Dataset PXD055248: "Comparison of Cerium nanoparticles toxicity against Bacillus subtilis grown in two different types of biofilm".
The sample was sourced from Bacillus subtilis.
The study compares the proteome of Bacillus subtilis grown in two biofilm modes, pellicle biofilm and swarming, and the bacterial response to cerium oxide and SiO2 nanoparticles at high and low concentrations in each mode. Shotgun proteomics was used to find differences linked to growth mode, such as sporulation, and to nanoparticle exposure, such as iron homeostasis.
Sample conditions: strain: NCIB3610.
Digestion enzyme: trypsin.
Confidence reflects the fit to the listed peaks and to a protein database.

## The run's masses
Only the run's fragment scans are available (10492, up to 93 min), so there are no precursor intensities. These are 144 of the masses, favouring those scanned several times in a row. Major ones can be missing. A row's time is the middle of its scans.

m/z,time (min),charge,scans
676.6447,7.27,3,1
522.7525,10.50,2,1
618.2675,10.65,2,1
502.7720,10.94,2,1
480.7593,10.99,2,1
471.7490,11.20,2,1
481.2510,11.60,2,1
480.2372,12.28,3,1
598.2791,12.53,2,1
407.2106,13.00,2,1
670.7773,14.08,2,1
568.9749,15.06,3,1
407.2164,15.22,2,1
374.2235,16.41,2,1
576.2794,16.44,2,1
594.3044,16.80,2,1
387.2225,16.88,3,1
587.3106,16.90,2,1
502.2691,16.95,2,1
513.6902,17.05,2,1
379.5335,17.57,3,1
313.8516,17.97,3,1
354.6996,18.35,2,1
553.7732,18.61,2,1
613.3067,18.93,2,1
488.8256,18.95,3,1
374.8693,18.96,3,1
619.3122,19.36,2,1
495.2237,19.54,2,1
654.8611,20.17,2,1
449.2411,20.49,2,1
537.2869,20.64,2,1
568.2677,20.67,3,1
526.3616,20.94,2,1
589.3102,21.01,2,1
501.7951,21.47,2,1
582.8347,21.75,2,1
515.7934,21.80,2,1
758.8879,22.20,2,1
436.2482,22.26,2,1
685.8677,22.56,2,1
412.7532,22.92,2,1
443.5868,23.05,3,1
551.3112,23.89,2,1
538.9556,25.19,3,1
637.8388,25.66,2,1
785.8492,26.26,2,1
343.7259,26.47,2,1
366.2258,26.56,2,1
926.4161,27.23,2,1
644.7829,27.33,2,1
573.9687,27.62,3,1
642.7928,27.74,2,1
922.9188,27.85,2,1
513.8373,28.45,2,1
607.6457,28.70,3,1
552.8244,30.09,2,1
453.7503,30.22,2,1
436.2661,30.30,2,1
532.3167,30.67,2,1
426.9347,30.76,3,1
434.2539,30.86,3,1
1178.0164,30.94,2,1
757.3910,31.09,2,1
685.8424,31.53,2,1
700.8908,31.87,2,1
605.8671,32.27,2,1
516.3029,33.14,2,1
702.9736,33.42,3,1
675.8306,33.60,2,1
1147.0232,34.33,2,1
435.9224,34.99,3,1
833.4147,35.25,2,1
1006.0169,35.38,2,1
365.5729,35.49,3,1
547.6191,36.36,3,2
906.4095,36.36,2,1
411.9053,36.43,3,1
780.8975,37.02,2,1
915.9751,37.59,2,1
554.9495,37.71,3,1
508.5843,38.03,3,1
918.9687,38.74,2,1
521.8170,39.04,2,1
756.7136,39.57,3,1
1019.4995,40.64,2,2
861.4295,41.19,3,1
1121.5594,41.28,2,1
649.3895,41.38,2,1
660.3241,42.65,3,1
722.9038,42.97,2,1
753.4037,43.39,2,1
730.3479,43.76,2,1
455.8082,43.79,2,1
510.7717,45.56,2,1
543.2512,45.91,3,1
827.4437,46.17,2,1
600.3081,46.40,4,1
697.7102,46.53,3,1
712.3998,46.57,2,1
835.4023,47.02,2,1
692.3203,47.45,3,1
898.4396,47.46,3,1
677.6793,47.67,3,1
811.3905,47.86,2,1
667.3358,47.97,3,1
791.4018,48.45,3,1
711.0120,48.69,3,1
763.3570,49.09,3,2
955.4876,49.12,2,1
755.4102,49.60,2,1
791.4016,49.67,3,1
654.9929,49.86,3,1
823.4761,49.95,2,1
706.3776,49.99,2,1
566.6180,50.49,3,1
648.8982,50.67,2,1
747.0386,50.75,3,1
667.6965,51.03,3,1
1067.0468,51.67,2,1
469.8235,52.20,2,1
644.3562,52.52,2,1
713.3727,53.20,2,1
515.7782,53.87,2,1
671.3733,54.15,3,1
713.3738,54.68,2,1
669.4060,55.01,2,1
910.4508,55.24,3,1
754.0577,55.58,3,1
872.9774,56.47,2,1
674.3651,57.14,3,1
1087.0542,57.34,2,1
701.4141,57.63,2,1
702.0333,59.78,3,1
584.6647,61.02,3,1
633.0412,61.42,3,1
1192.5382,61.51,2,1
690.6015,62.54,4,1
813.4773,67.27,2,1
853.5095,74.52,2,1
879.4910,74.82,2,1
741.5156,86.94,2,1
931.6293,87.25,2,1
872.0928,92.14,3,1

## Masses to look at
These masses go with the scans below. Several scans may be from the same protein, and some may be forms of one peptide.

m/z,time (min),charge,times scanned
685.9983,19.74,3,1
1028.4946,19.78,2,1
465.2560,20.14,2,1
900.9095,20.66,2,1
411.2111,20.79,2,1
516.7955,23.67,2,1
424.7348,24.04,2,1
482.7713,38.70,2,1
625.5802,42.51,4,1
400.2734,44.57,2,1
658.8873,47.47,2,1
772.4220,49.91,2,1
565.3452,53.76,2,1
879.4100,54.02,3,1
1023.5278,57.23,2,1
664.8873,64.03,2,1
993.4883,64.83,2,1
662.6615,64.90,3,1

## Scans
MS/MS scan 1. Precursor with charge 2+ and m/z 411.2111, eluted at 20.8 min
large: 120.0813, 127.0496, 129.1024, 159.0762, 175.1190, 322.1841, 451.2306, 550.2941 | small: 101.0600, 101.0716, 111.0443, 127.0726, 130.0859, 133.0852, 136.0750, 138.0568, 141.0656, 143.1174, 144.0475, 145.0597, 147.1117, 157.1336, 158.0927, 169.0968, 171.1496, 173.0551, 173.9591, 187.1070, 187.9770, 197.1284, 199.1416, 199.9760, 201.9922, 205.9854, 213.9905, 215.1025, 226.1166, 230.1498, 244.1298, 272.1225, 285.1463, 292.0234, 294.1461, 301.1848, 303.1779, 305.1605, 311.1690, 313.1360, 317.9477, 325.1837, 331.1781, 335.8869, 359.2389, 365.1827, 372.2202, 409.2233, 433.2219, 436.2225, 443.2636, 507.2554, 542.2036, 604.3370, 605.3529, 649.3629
Peptide matches:
- GDVVEFR 98%
Source protein: Ribonuclease J2 (rnjB, O31760)
Marked peaks: 550.2941 (y4), 451.2306 (y3), 322.1841 (y2), 120.0813 (Imm-F), 175.1190 (y1), 649.3629 (y5), 187.1070 (internal DV-CO), 171.1496 (internal VV-CO), 272.1225 (b3), 173.0551 (b2), 215.1025 (internal DV), 145.0597 (a2), 244.1298 (a3), 325.1837 (y5(2+)), 305.1605 (y2-NH3), 433.2219 (y3-H2O), 158.0927 (y1-NH3), 199.1416 (internal VV)

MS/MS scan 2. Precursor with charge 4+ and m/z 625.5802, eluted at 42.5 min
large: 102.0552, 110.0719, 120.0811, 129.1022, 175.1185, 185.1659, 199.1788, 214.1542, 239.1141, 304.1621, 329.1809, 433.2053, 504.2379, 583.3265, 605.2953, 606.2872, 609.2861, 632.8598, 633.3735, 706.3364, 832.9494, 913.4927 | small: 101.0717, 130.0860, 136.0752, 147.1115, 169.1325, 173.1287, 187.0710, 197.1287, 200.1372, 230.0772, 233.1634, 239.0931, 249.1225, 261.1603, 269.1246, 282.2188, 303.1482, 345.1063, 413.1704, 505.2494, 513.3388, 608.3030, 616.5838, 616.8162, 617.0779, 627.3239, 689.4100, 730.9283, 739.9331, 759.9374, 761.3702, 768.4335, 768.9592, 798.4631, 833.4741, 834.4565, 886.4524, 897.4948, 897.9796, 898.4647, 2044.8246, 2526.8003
Peptide matches:
- KALSILTVSDHVLTGEETTAEER 99%
Source protein: Purine nucleoside phosphorylase DeoD-type (deoD, O34925)
Marked peaks: 605.2953 (y5), 504.2379 (y4), 102.0552 (Imm-E), 110.0719 (Imm-H), 706.3364 (y6), 433.2053 (y3), 583.3265 (b11(2+)), 832.9494 (b16(2+)), 175.1185 (y1), 632.8598 (b12(2+)), 609.2861 (y11-H2O(2+)), 304.1621 (y2), 897.4948 (b17(2+)), 768.4335 (b15(2+)), 689.4100 (b13(2+)), 759.9374 (b15-NH3(2+)), 739.9331 (b14(2+)), 200.1372 (b2), 513.3388 (b5), 187.0710 (internal GE), 303.1482 (y5(2+)), 730.9283 (b14-H2O(2+))

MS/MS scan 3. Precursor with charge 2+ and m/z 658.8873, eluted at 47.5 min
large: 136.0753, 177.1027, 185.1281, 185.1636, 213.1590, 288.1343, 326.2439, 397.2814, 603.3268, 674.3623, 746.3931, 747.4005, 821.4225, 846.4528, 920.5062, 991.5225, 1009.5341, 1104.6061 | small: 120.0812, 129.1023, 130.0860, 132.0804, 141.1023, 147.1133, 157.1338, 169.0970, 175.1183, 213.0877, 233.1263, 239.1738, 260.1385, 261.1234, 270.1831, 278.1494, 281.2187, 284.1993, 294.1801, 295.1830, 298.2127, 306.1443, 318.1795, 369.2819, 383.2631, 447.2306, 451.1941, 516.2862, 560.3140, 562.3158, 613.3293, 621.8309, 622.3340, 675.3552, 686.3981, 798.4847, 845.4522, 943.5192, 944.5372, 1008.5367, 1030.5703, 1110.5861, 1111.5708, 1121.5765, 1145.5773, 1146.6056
Peptide matches:
- VIIAVFASNINR 99%
Source protein: Ribonuclease J2 (rnjB, O31760)
Marked peaks: 821.4225 (y7), 213.1590 (b2), 185.1636 (a2), 991.5225 (y9), 1104.6061 (y10), 674.3623 (y6), 920.5062 (y8), 288.1343 (internal FAS-H2O), 326.2439 (b3), 603.3268 (y5), 397.2814 (b4), 185.1281 (internal IA), 120.0812 (Imm-F), 306.1443 (internal FAS), 175.1183 (y1), 369.2819 (a4), 298.2127 (internal IIA), 516.2862 (y4), 157.1338 (internal IA-CO), 318.1795 (internal AVF)

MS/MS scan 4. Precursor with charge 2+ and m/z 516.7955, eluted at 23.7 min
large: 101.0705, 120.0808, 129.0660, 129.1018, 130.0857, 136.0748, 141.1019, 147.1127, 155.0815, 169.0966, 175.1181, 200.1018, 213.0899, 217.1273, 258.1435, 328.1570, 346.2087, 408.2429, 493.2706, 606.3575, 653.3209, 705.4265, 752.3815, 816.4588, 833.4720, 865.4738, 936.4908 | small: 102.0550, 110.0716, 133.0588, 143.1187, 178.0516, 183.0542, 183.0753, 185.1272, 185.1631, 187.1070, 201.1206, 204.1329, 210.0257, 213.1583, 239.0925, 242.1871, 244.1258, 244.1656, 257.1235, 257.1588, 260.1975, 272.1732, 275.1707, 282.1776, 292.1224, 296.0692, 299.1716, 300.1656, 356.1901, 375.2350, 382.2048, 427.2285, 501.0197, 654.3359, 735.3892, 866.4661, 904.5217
Peptide matches:
- AGAQVIFAQK 99%
Source protein: Ribonuclease J2 (rnjB, O31760)
Marked peaks: 129.1018 (y1-H2O), 606.3575 (y5), 200.1018 (b3), 705.4265 (y6), 129.0660 (b2), 120.0808 (Imm-F), 493.2706 (y4), 101.0705 (a2), 147.1127 (y1), 346.2087 (y3), 130.0857 (y1-NH3), 833.4720 (y7), 816.4588 (y7-NH3), 258.1435 (y2-NH3), 328.1570 (b4), 185.1631 (internal VI-CO), 257.1235 (internal GAQ), 275.1707 (y2), 427.2285 (b5), 300.1656 (a4), 299.1716 (internal AQV), 213.1583 (internal VI), 904.5217 (y8), 356.1901 (internal GAQV), 257.1588 (y2-H2O)

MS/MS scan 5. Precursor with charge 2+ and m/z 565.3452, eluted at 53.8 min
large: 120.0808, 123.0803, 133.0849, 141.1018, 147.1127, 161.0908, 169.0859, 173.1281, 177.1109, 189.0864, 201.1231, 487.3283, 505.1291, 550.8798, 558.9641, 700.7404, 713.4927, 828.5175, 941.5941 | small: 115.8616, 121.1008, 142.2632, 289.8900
Peptide matches:
- TSLDILQIVK 99%
Source protein: Uncharacterized UDP-glucosyltransferase YdhE (ydhE, O05496)
Marked peaks: 189.0864 (b2), 161.0908 (a2), 828.5175 (y7), 713.4927 (y6), 201.1231 (internal SL), 941.5941 (y8), 173.1281 (internal SL-CO), 487.3283 (y4), 147.1127 (y1)

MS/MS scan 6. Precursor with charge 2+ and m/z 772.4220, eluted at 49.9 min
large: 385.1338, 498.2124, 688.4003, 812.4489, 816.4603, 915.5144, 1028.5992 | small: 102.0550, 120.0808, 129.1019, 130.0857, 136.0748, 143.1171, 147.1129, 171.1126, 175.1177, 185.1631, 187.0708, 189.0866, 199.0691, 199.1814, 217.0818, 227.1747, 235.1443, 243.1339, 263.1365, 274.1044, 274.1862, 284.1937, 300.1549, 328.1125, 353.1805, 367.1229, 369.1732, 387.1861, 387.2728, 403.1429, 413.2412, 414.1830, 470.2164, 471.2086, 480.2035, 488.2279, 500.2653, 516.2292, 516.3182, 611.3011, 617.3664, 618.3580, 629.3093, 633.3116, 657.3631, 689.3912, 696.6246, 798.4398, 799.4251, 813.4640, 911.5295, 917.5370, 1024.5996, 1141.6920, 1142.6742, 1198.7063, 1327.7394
Peptide matches:
- ESEGLIVQATELVR 99%
Source protein: Ribonuclease J2 (rnjB, O31760)
Marked peaks: 915.5144 (y8), 1028.5992 (y9), 816.4603 (y7), 688.4003 (y6), 385.1338 (b4-H2O), 498.2124 (b5-H2O), 175.1177 (y1), 516.2292 (b5), 187.0708 (internal EG), 1198.7063 (y11), 199.0691 (b2-H2O), 617.3664 (y5), 300.1549 (internal EGL), 102.0550 (a1), 328.1125 (b3-H2O), 1141.6920 (y10), 403.1429 (b4), 611.3011 (b6-H2O), 217.0818 (b2), 274.1044 (internal SEG), 171.1126 (internal GL), 516.3182 (y4), 799.4251 (y7-NH3), 629.3093 (b6), 199.1814 (internal LI-CO), 798.4398 (y7-H2O), 143.1171 (internal GL-CO), 387.1861 (internal SEGL), 189.0866 (a2), 387.2728 (y3), 227.1747 (internal LI), 284.1937 (internal GLI), 243.1339 (internal EL), 1327.7394 (y12), 274.1862 (y2), 413.2412 (internal EGLI)

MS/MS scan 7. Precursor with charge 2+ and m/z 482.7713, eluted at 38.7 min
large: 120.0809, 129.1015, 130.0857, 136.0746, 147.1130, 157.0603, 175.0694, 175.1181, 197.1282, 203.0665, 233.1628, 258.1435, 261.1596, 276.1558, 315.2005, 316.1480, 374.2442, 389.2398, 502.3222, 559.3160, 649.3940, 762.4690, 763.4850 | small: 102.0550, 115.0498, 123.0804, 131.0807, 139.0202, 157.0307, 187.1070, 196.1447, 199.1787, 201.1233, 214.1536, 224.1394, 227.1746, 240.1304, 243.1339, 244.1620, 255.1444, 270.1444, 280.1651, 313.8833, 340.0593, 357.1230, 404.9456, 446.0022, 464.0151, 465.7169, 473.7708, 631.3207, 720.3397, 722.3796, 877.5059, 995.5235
Peptide matches:
- SDIFLIEK 99%
Source protein: Ribonuclease J2 (rnjB, O31760)
Marked peaks: 649.3940 (y5), 203.0665 (b2), 261.1596 (internal IF), 129.1015 (y1-H2O), 147.1130 (y1), 762.4690 (y6), 502.3222 (y4), 276.1558 (y2), 389.2398 (y3), 175.0694 (a2), 130.0857 (y1-NH3), 120.0809 (Imm-F), 374.2442 (internal IFL), 258.1435 (y2-H2O), 233.1628 (internal IF-CO), 316.1480 (b3), 243.1339 (internal IE), 227.1746 (internal LI), 199.1787 (internal LI-CO), 102.0550 (Imm-E), 877.5059 (y7), 473.7708 (p-H2O(2+))

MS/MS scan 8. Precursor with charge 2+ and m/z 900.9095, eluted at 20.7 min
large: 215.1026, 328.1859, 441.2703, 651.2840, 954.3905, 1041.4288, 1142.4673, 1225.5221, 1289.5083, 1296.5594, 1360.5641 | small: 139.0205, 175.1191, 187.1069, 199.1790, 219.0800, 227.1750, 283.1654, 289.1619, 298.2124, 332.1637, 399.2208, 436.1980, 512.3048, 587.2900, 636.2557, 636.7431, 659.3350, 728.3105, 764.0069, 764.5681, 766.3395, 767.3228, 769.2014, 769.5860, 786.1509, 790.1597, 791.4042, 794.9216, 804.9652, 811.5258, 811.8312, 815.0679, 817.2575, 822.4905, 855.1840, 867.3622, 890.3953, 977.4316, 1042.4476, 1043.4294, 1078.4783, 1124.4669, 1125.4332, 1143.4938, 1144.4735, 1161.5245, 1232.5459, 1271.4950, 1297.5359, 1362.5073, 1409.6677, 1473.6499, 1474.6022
Peptide matches:
- DVILAM(+15.99)TSSTDSQM(+15.99)NR 99%
Source protein: Purine nucleoside phosphorylase DeoD-type (deoD, O34925)
Marked peaks: 328.1859 (b3), 215.1026 (b2), 1142.4673 (y10), 1041.4288 (y9), 1360.5641 (y12), 441.2703 (b4), 954.3905 (y8), 1289.5083 (y11), 651.2840 (y5), 512.3048 (b5), 1078.4783 (y10-CH4SO), 867.3622 (y7), 187.1069 (a2), 977.4316 (y9-CH4SO), 1473.6499 (y13), 587.2900 (y5-CH4SO), 436.1980 (y3), 219.0800 (internal AM(+15.99)), 175.1191 (y1), 227.1750 (internal IL), 636.2557 (y11-H2O(2+)), 890.3953 (y8-CH4SO), 298.2124 (internal ILA), 332.1637 (internal LAM(+15.99)), 728.3105 (y13-H2O(2+)), 199.1790 (internal IL-CO), 659.3350 (b6), 289.1619 (y2), 1124.4669 (y10-H2O), 1125.4332 (y10-NH3), 636.7431 (y11-NH3(2+)), 1271.4950 (y11-H2O)

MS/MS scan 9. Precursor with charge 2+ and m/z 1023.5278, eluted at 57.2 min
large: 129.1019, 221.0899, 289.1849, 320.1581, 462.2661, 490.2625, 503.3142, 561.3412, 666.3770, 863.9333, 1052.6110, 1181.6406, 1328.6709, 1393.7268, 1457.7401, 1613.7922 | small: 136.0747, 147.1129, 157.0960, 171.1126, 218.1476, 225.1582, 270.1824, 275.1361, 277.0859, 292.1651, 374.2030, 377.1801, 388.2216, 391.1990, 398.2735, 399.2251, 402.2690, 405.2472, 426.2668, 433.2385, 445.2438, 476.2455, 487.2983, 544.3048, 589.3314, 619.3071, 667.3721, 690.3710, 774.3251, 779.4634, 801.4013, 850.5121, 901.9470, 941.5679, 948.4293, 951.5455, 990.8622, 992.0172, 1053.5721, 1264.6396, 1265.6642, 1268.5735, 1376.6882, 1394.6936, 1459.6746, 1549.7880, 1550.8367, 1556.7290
Peptide matches:
- YGVLGVEM(+15.99)ETTALYTLAAK 99%
Source protein: Purine nucleoside phosphorylase DeoD-type (deoD, O34925)
Marked peaks: 320.1581 (b3), 1613.7922 (y15), 221.0899 (b2), 1328.6709 (y12), 503.3142 (y5), 666.3770 (y6), 1052.6110 (y10), 1181.6406 (y11), 289.1849 (y3), 462.2661 (a5), 129.1019 (y1-H2O), 863.9333 (y16(2+)), 490.2625 (b5), 850.5121 (y8), 951.5455 (y9), 136.0747 (Imm-Y), 779.4634 (y7), 218.1476 (y2), 147.1129 (y1), 402.2690 (y4), 405.2472 (a4), 589.3314 (b6), 277.0859 (internal EM(+15.99)), 433.2385 (b4), 157.0960 (internal GV), 292.1651 (a3), 171.1126 (internal LG)

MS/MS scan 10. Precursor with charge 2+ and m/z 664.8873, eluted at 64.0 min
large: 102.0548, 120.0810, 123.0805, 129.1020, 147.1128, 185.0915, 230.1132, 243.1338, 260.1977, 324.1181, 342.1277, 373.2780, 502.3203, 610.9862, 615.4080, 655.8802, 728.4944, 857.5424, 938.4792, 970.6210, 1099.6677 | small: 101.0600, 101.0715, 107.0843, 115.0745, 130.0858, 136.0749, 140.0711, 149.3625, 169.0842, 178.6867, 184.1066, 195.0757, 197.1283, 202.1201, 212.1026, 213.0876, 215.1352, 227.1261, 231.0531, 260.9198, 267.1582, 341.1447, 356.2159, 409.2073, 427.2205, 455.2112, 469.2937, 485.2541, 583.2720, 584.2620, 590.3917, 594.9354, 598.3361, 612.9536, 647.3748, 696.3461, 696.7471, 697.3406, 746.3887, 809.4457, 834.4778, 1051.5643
Peptide matches:
- QTELELLELLK 99%
Source protein: NTD biosynthesis operon regulator NtdR (ntdR, O07567)
Marked peaks: 655.8802 (p-H2O(2+)), 857.5424 (y7), 728.4944 (y6), 342.1277 (b3-NH3), 147.1128 (y1), 102.0548 (Imm-E), 970.6210 (y8), 243.1338 (internal EL), 615.4080 (y5), 938.4792 (b8-H2O), 260.1977 (y2), 502.3203 (y4), 373.2780 (y3), 1099.6677 (y9), 129.1020 (y1-H2O), 230.1132 (b2), 356.2159 (internal LEL), 584.2620 (b5-NH3), 583.2720 (b5-H2O), 130.0858 (y1-NH3), 1051.5643 (b9-H2O), 213.0876 (b2-NH3), 212.1026 (b2-H2O), 101.0715 (a1), 455.2112 (b4-NH3), 809.4457 (b7-H2O), 696.3461 (b6-H2O), 697.3406 (b6-NH3), 202.1201 (a2), 341.1447 (b3-H2O)

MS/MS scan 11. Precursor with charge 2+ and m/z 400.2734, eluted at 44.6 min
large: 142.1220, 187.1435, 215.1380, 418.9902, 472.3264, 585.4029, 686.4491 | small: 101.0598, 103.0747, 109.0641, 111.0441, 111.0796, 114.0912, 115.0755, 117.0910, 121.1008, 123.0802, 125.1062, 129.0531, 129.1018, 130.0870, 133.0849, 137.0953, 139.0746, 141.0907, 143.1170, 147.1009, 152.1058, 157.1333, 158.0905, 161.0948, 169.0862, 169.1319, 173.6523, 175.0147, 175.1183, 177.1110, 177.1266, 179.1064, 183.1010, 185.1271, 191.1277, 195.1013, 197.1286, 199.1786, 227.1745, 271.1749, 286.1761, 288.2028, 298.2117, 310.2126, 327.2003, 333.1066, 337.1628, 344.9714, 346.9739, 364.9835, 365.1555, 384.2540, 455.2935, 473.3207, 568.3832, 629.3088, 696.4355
Peptide matches:
- LTLALLR 99%
Source protein: Ribonuclease J2 (rnjB, O31760)
Marked peaks: 585.4029 (y5), 472.3264 (y4), 187.1435 (a2), 686.4491 (y6), 215.1380 (b2), 175.1183 (y1), 197.1286 (b2-H2O), 185.1271 (internal LA), 271.1749 (y2-NH3), 288.2028 (y2), 157.1333 (internal LA-CO), 310.2126 (b3-H2O), 298.2117 (internal LAL), 158.0905 (y1-NH3), 384.2540 (y3-NH3), 286.1761 (internal TLA), 568.3832 (y5-NH3), 455.2935 (y4-NH3), 199.1786 (internal LL-CO), 227.1745 (internal LL)

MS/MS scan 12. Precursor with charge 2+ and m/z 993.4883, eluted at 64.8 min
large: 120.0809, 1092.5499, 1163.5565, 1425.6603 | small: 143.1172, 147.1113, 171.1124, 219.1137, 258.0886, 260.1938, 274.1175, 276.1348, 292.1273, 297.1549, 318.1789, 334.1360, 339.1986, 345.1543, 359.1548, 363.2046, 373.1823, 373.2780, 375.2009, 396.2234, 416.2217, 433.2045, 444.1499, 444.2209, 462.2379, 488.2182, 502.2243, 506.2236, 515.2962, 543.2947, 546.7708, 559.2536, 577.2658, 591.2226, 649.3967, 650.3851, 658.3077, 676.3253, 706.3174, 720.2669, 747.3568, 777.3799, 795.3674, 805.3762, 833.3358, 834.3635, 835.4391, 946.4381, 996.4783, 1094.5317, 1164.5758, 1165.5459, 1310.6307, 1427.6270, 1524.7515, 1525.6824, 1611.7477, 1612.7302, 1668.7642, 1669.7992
Peptide matches:
- VAFGSVDFAPC(+57.02)ADFELLK 99%
Source protein: Purine nucleoside phosphorylase DeoD-type (deoD, O34925)
Marked peaks: 1092.5499 (y9), 1163.5565 (y10), 1425.6603 (y12), 120.0809 (Imm-F), 1310.6307 (y11), 444.2209 (b5-H2O), 649.3967 (y5), 171.1124 (b2), 1524.7515 (y13), 444.1499 (internal PC(+57.02)AD), 676.3253 (b7), 1668.7642 (y15), 292.1273 (internal FGS), 318.1789 (b3), 143.1172 (a2), 1611.7477 (y14), 334.1360 (internal DFA), 274.1175 (internal FGS-H2O), 433.2045 (internal VDFA), 147.1113 (y1), 462.2379 (b5), 373.2780 (y3), 805.3762 (b8-H2O), 375.2009 (b4), 546.7708 (y9(2+)), 260.1938 (y2), 658.3077 (b7-H2O), 359.1548 (internal GSVD), 835.4391 (y7), 276.1348 (internal AFG), 543.2947 (b6-H2O), 591.2226 (internal PC(+57.02)ADF), 258.0886 (internal PC(+57.02))

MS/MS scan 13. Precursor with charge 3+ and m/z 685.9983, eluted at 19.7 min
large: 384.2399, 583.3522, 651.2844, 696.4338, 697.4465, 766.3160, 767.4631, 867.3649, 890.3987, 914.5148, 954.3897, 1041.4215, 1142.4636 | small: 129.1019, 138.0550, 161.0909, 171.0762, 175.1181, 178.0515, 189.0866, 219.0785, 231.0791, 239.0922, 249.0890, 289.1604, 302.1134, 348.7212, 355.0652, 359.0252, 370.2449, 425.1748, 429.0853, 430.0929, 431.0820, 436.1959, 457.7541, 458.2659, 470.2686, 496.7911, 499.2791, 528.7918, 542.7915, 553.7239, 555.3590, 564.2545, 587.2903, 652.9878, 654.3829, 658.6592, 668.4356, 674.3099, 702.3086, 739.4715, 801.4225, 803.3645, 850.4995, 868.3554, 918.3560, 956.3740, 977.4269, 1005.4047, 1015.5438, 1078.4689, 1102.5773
Against scan 8, the neutral mass is about 255.17 Da heavier. The peaks in common include that scan's y1, y2, y3, y5, y7, y8, y9 and y10. Moved by the same mass: scan 8's b2 to 470.2686 (b4 here), b3 to 583.3522 (b5 here), b4 to 696.4338 (b6 here), b5 to 767.4631 (b7 here), b6 to 914.5148 (b8 here).
Peptide matches:
- VRDVILAM(+15.99)TSSTDSQM(+15.99)NR 99%
Source protein: Purine nucleoside phosphorylase DeoD-type (deoD, O34925)
Marked peaks: 767.4631 (b7), 696.4338 (b6), 954.3897 (y8), 583.3522 (b5), 651.2844 (y5), 867.3649 (y7), 766.3160 (y6), 914.5148 (b8), 1041.4215 (y9), 1142.4636 (y10), 384.2399 (b7(2+)), 803.3645 (y7-CH4SO), 977.4269 (y9-CH4SO), 542.7915 (b10-H2O(2+)), 702.3086 (y6-CH4SO), 171.0762 (internal TS-H2O), 587.2903 (y5-CH4SO), 436.1959 (y3), 457.7541 (b8(2+)), 1078.4689 (y10-CH4SO), 564.2545 (y4), 231.0791 (internal M(+15.99)T-H2O), 289.1604 (y2), 249.0890 (internal M(+15.99)T), 219.0785 (internal AM(+15.99)), 175.1181 (y1), 470.2686 (b4), 189.0866 (internal TS), 1015.5438 (b9), 1102.5773 (b10), 348.7212 (b6(2+)), 499.2791 (b9-H2O(2+)), 555.3590 (a5), 425.1748 (y7-H2O(2+)), 161.0909 (internal TS-CO)

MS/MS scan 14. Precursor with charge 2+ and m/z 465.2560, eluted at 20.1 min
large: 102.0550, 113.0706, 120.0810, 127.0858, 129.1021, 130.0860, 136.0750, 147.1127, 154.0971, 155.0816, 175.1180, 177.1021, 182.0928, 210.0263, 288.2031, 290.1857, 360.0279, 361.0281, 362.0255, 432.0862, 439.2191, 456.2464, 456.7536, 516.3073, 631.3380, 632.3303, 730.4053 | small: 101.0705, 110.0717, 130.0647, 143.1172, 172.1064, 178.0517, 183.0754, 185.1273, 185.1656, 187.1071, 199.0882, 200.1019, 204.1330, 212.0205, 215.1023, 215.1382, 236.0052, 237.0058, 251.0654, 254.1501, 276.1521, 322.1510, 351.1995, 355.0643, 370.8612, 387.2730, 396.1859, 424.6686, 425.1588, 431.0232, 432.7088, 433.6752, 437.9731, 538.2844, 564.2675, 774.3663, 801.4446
Peptide matches:
- QAVDEVLR 99%
Source protein: Uncharacterized UDP-glucosyltransferase YdhE (ydhE, O05496)
Marked peaks: 631.3380 (y5), 456.2464 (p-H2O(2+)), 175.1180 (y1), 730.4053 (y6), 516.3073 (y4), 182.0928 (b2-H2O), 288.2031 (y2), 102.0550 (Imm-E), 396.1859 (b4-H2O), 101.0705 (a1), 172.1064 (a2), 200.1019 (b2), 183.0754 (b2-NH3), 801.4446 (y7), 387.2730 (y3)

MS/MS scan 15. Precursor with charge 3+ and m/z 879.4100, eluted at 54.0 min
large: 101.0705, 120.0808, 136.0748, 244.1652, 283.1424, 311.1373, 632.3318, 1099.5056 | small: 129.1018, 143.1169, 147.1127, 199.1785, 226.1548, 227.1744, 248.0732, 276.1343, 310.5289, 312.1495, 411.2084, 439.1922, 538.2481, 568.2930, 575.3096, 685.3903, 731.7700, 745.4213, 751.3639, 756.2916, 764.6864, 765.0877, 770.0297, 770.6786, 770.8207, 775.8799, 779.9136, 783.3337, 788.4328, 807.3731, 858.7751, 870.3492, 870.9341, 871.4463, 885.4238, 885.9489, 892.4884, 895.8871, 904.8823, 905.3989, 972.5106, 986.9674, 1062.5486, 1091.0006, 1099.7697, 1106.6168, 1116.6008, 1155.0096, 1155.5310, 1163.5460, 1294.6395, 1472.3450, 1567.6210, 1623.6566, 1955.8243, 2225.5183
Peptide matches:
- YFQPESDRFGDEC(+57.02)LFIGPSFPK 99%
Source protein: Uncharacterized UDP-glucosyltransferase YdhE (ydhE, O05496)
Marked peaks: 1099.5056 (y19(2+)), 283.1424 (a2), 101.0705 (Imm-Q), 136.0748 (Imm-Y), 120.0808 (Imm-F), 311.1373 (b2), 632.3318 (y6), 244.1652 (y2), 745.4213 (y7), 439.1922 (b3), 1155.0096 (y20-NH3(2+)), 575.3096 (y5), 892.4884 (y8), 276.1343 (internal FQ), 129.1018 (y1-H2O), 1163.5460 (y20(2+)), 885.4238 (y15(2+)), 807.3731 (y14(2+)), 1091.0006 (y19-NH3(2+)), 226.1548 (y2-H2O), 1294.6395 (y11), 147.1127 (y1), 411.2084 (a3)

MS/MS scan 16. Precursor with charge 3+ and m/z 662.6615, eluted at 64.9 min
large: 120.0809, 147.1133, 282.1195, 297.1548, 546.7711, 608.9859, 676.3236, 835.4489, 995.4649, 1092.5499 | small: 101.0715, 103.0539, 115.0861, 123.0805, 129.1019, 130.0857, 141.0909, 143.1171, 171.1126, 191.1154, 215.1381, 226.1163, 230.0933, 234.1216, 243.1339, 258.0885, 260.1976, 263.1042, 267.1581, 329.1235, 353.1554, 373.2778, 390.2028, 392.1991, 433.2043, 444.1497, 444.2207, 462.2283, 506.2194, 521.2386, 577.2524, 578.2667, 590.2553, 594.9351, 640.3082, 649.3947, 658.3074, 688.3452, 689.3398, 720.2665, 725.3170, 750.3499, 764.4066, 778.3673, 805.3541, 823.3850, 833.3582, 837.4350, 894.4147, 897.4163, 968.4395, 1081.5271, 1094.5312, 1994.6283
Same neutral mass as scan 12, in a different charge state and at about the same time. Shared peaks include that scan's b7, y1, y2, y3, y5, y7, y9 and y9(2+).
Peptide matches:
- VAFGSVDFAPC(+57.02)ADFELLK 99%
Source protein: Purine nucleoside phosphorylase DeoD-type (deoD, O34925)
Marked peaks: 546.7711 (y9(2+)), 120.0809 (Imm-F), 1092.5499 (y9), 995.4649 (y8), 835.4489 (y7), 676.3236 (b7), 147.1133 (y1), 143.1171 (a2), 243.1339 (internal EL), 171.1126 (b2), 230.0933 (internal PC(+57.02)-CO), 720.2665 (internal PC(+57.02)ADFE), 258.0885 (internal PC(+57.02)), 444.1497 (internal PC(+57.02)AD), 130.0857 (y1-NH3), 215.1381 (internal EL-CO), 649.3947 (y5), 764.4066 (y6), 129.1019 (y1-H2O), 444.2207 (b5-H2O), 329.1235 (internal APC(+57.02)), 373.2778 (y3), 260.1976 (y2), 823.3850 (b8), 658.3074 (b7-H2O), 390.2028 (internal FEL), 894.4147 (b9), 433.2043 (internal VDFA), 462.2283 (b5)

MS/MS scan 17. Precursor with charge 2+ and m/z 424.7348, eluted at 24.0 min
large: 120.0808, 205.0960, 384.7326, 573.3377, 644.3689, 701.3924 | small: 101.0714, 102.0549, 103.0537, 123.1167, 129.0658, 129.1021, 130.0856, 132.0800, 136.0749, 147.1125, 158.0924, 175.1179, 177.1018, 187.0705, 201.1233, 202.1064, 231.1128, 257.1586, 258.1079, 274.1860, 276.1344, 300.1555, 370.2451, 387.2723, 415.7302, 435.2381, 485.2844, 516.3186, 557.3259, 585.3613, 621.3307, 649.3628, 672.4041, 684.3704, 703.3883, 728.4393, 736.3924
Peptide matches:
- FGAGELVR 99%
Source protein: Uncharacterized UDP-glucosyltransferase YdhE (ydhE, O05496)
Marked peaks: 120.0808 (Imm-F), 701.3924 (y7), 205.0960 (b2), 644.3689 (y6), 573.3377 (y5), 177.1018 (a2), 175.1179 (y1), 387.2723 (y3), 516.3186 (y4), 129.0658 (internal GA), 276.1344 (b3), 257.1586 (y2-NH3), 274.1860 (y2), 101.0714 (internal GA-CO), 684.3704 (y7-NH3), 258.1079 (internal AGE), 300.1555 (internal GEL), 187.0705 (internal GE), 415.7302 (p-H2O(2+)), 370.2451 (y3-NH3), 102.0549 (Imm-E), 158.0924 (y1-NH3)

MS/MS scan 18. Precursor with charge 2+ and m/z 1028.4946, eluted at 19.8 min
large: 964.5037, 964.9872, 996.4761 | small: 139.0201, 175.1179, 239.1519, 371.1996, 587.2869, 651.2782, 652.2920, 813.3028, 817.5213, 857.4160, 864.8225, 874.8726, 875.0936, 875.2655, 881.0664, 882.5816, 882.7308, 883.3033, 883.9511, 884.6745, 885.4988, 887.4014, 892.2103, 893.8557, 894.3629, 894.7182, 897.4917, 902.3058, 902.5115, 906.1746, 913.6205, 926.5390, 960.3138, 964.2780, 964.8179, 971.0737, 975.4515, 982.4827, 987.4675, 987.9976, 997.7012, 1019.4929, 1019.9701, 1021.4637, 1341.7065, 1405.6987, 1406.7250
Peptide matches:
- VRDVILAM(+15.99)TSSTDSQM(+15.99)NR 60%
Source protein: Purine nucleoside phosphorylase DeoD-type (deoD, O34925), if the peptide is right
Marked peaks: 651.2782 (y5), 1019.4929 (p-H2O(2+)), 1405.6987 (b13), 1019.9701 (p-NH3(2+)), 587.2869 (y5-CH4SO), 1341.7065 (b13-CH4SO), 897.4917 (b8-NH3), 371.1996 (b3), 175.1179 (y1), 239.1519 (b2-NH3)

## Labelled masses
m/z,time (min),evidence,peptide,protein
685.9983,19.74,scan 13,VRDVILAM(+15.99)TSSTDSQM(+15.99)NR,deoD
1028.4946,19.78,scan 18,VRDVILAM(+15.99)TSSTDSQM(+15.99)NR (uncertain),"deoD, if the peptide is right"
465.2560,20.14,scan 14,QAVDEVLR,ydhE
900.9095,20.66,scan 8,DVILAM(+15.99)TSSTDSQM(+15.99)NR,deoD
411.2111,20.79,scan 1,GDVVEFR,rnjB
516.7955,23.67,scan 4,AGAQVIFAQK,rnjB
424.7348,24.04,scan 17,FGAGELVR,ydhE
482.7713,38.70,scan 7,SDIFLIEK,rnjB
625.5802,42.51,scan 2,KALSILTVSDHVLTGEETTAEER,deoD
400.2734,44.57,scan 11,LTLALLR,rnjB
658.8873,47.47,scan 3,VIIAVFASNINR,rnjB
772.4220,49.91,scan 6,ESEGLIVQATELVR,rnjB
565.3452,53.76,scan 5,TSLDILQIVK,ydhE
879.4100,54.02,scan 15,YFQPESDRFGDEC(+57.02)LFIGPSFPK,ydhE
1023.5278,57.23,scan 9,YGVLGVEM(+15.99)ETTALYTLAAK,deoD
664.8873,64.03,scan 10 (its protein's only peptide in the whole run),QTELELLELLK,ntdR (rests on one peptide)
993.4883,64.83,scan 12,VAFGSVDFAPC(+57.02)ADFELLK,deoD
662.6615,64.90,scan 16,VAFGSVDFAPC(+57.02)ADFELLK,deoD

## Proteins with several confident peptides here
- Scans 1, 3, 4, 6, 7 and 11: 6 peptides of Ribonuclease J2 (rnjB, O31760). These scans cover residues 99-105, 227-238, 352-361, 411-425 and 496-509 of its 555 residues.
- Scans 2, 8, 9, 12, 13 and 16: 5 peptides of Purine nucleoside phosphorylase DeoD-type (deoD, O34925). These scans cover residues 100-135, 172-190 and 194-216 of its 233 residues. Scan 18 may belong here too.
- Scans 5, 14, 15 and 17: 4 peptides of Uncharacterized UDP-glucosyltransferase YdhE (ydhE, O05496). These scans cover residues 81-90, 106-113, 189-210 and 351-358 of its 395 residues.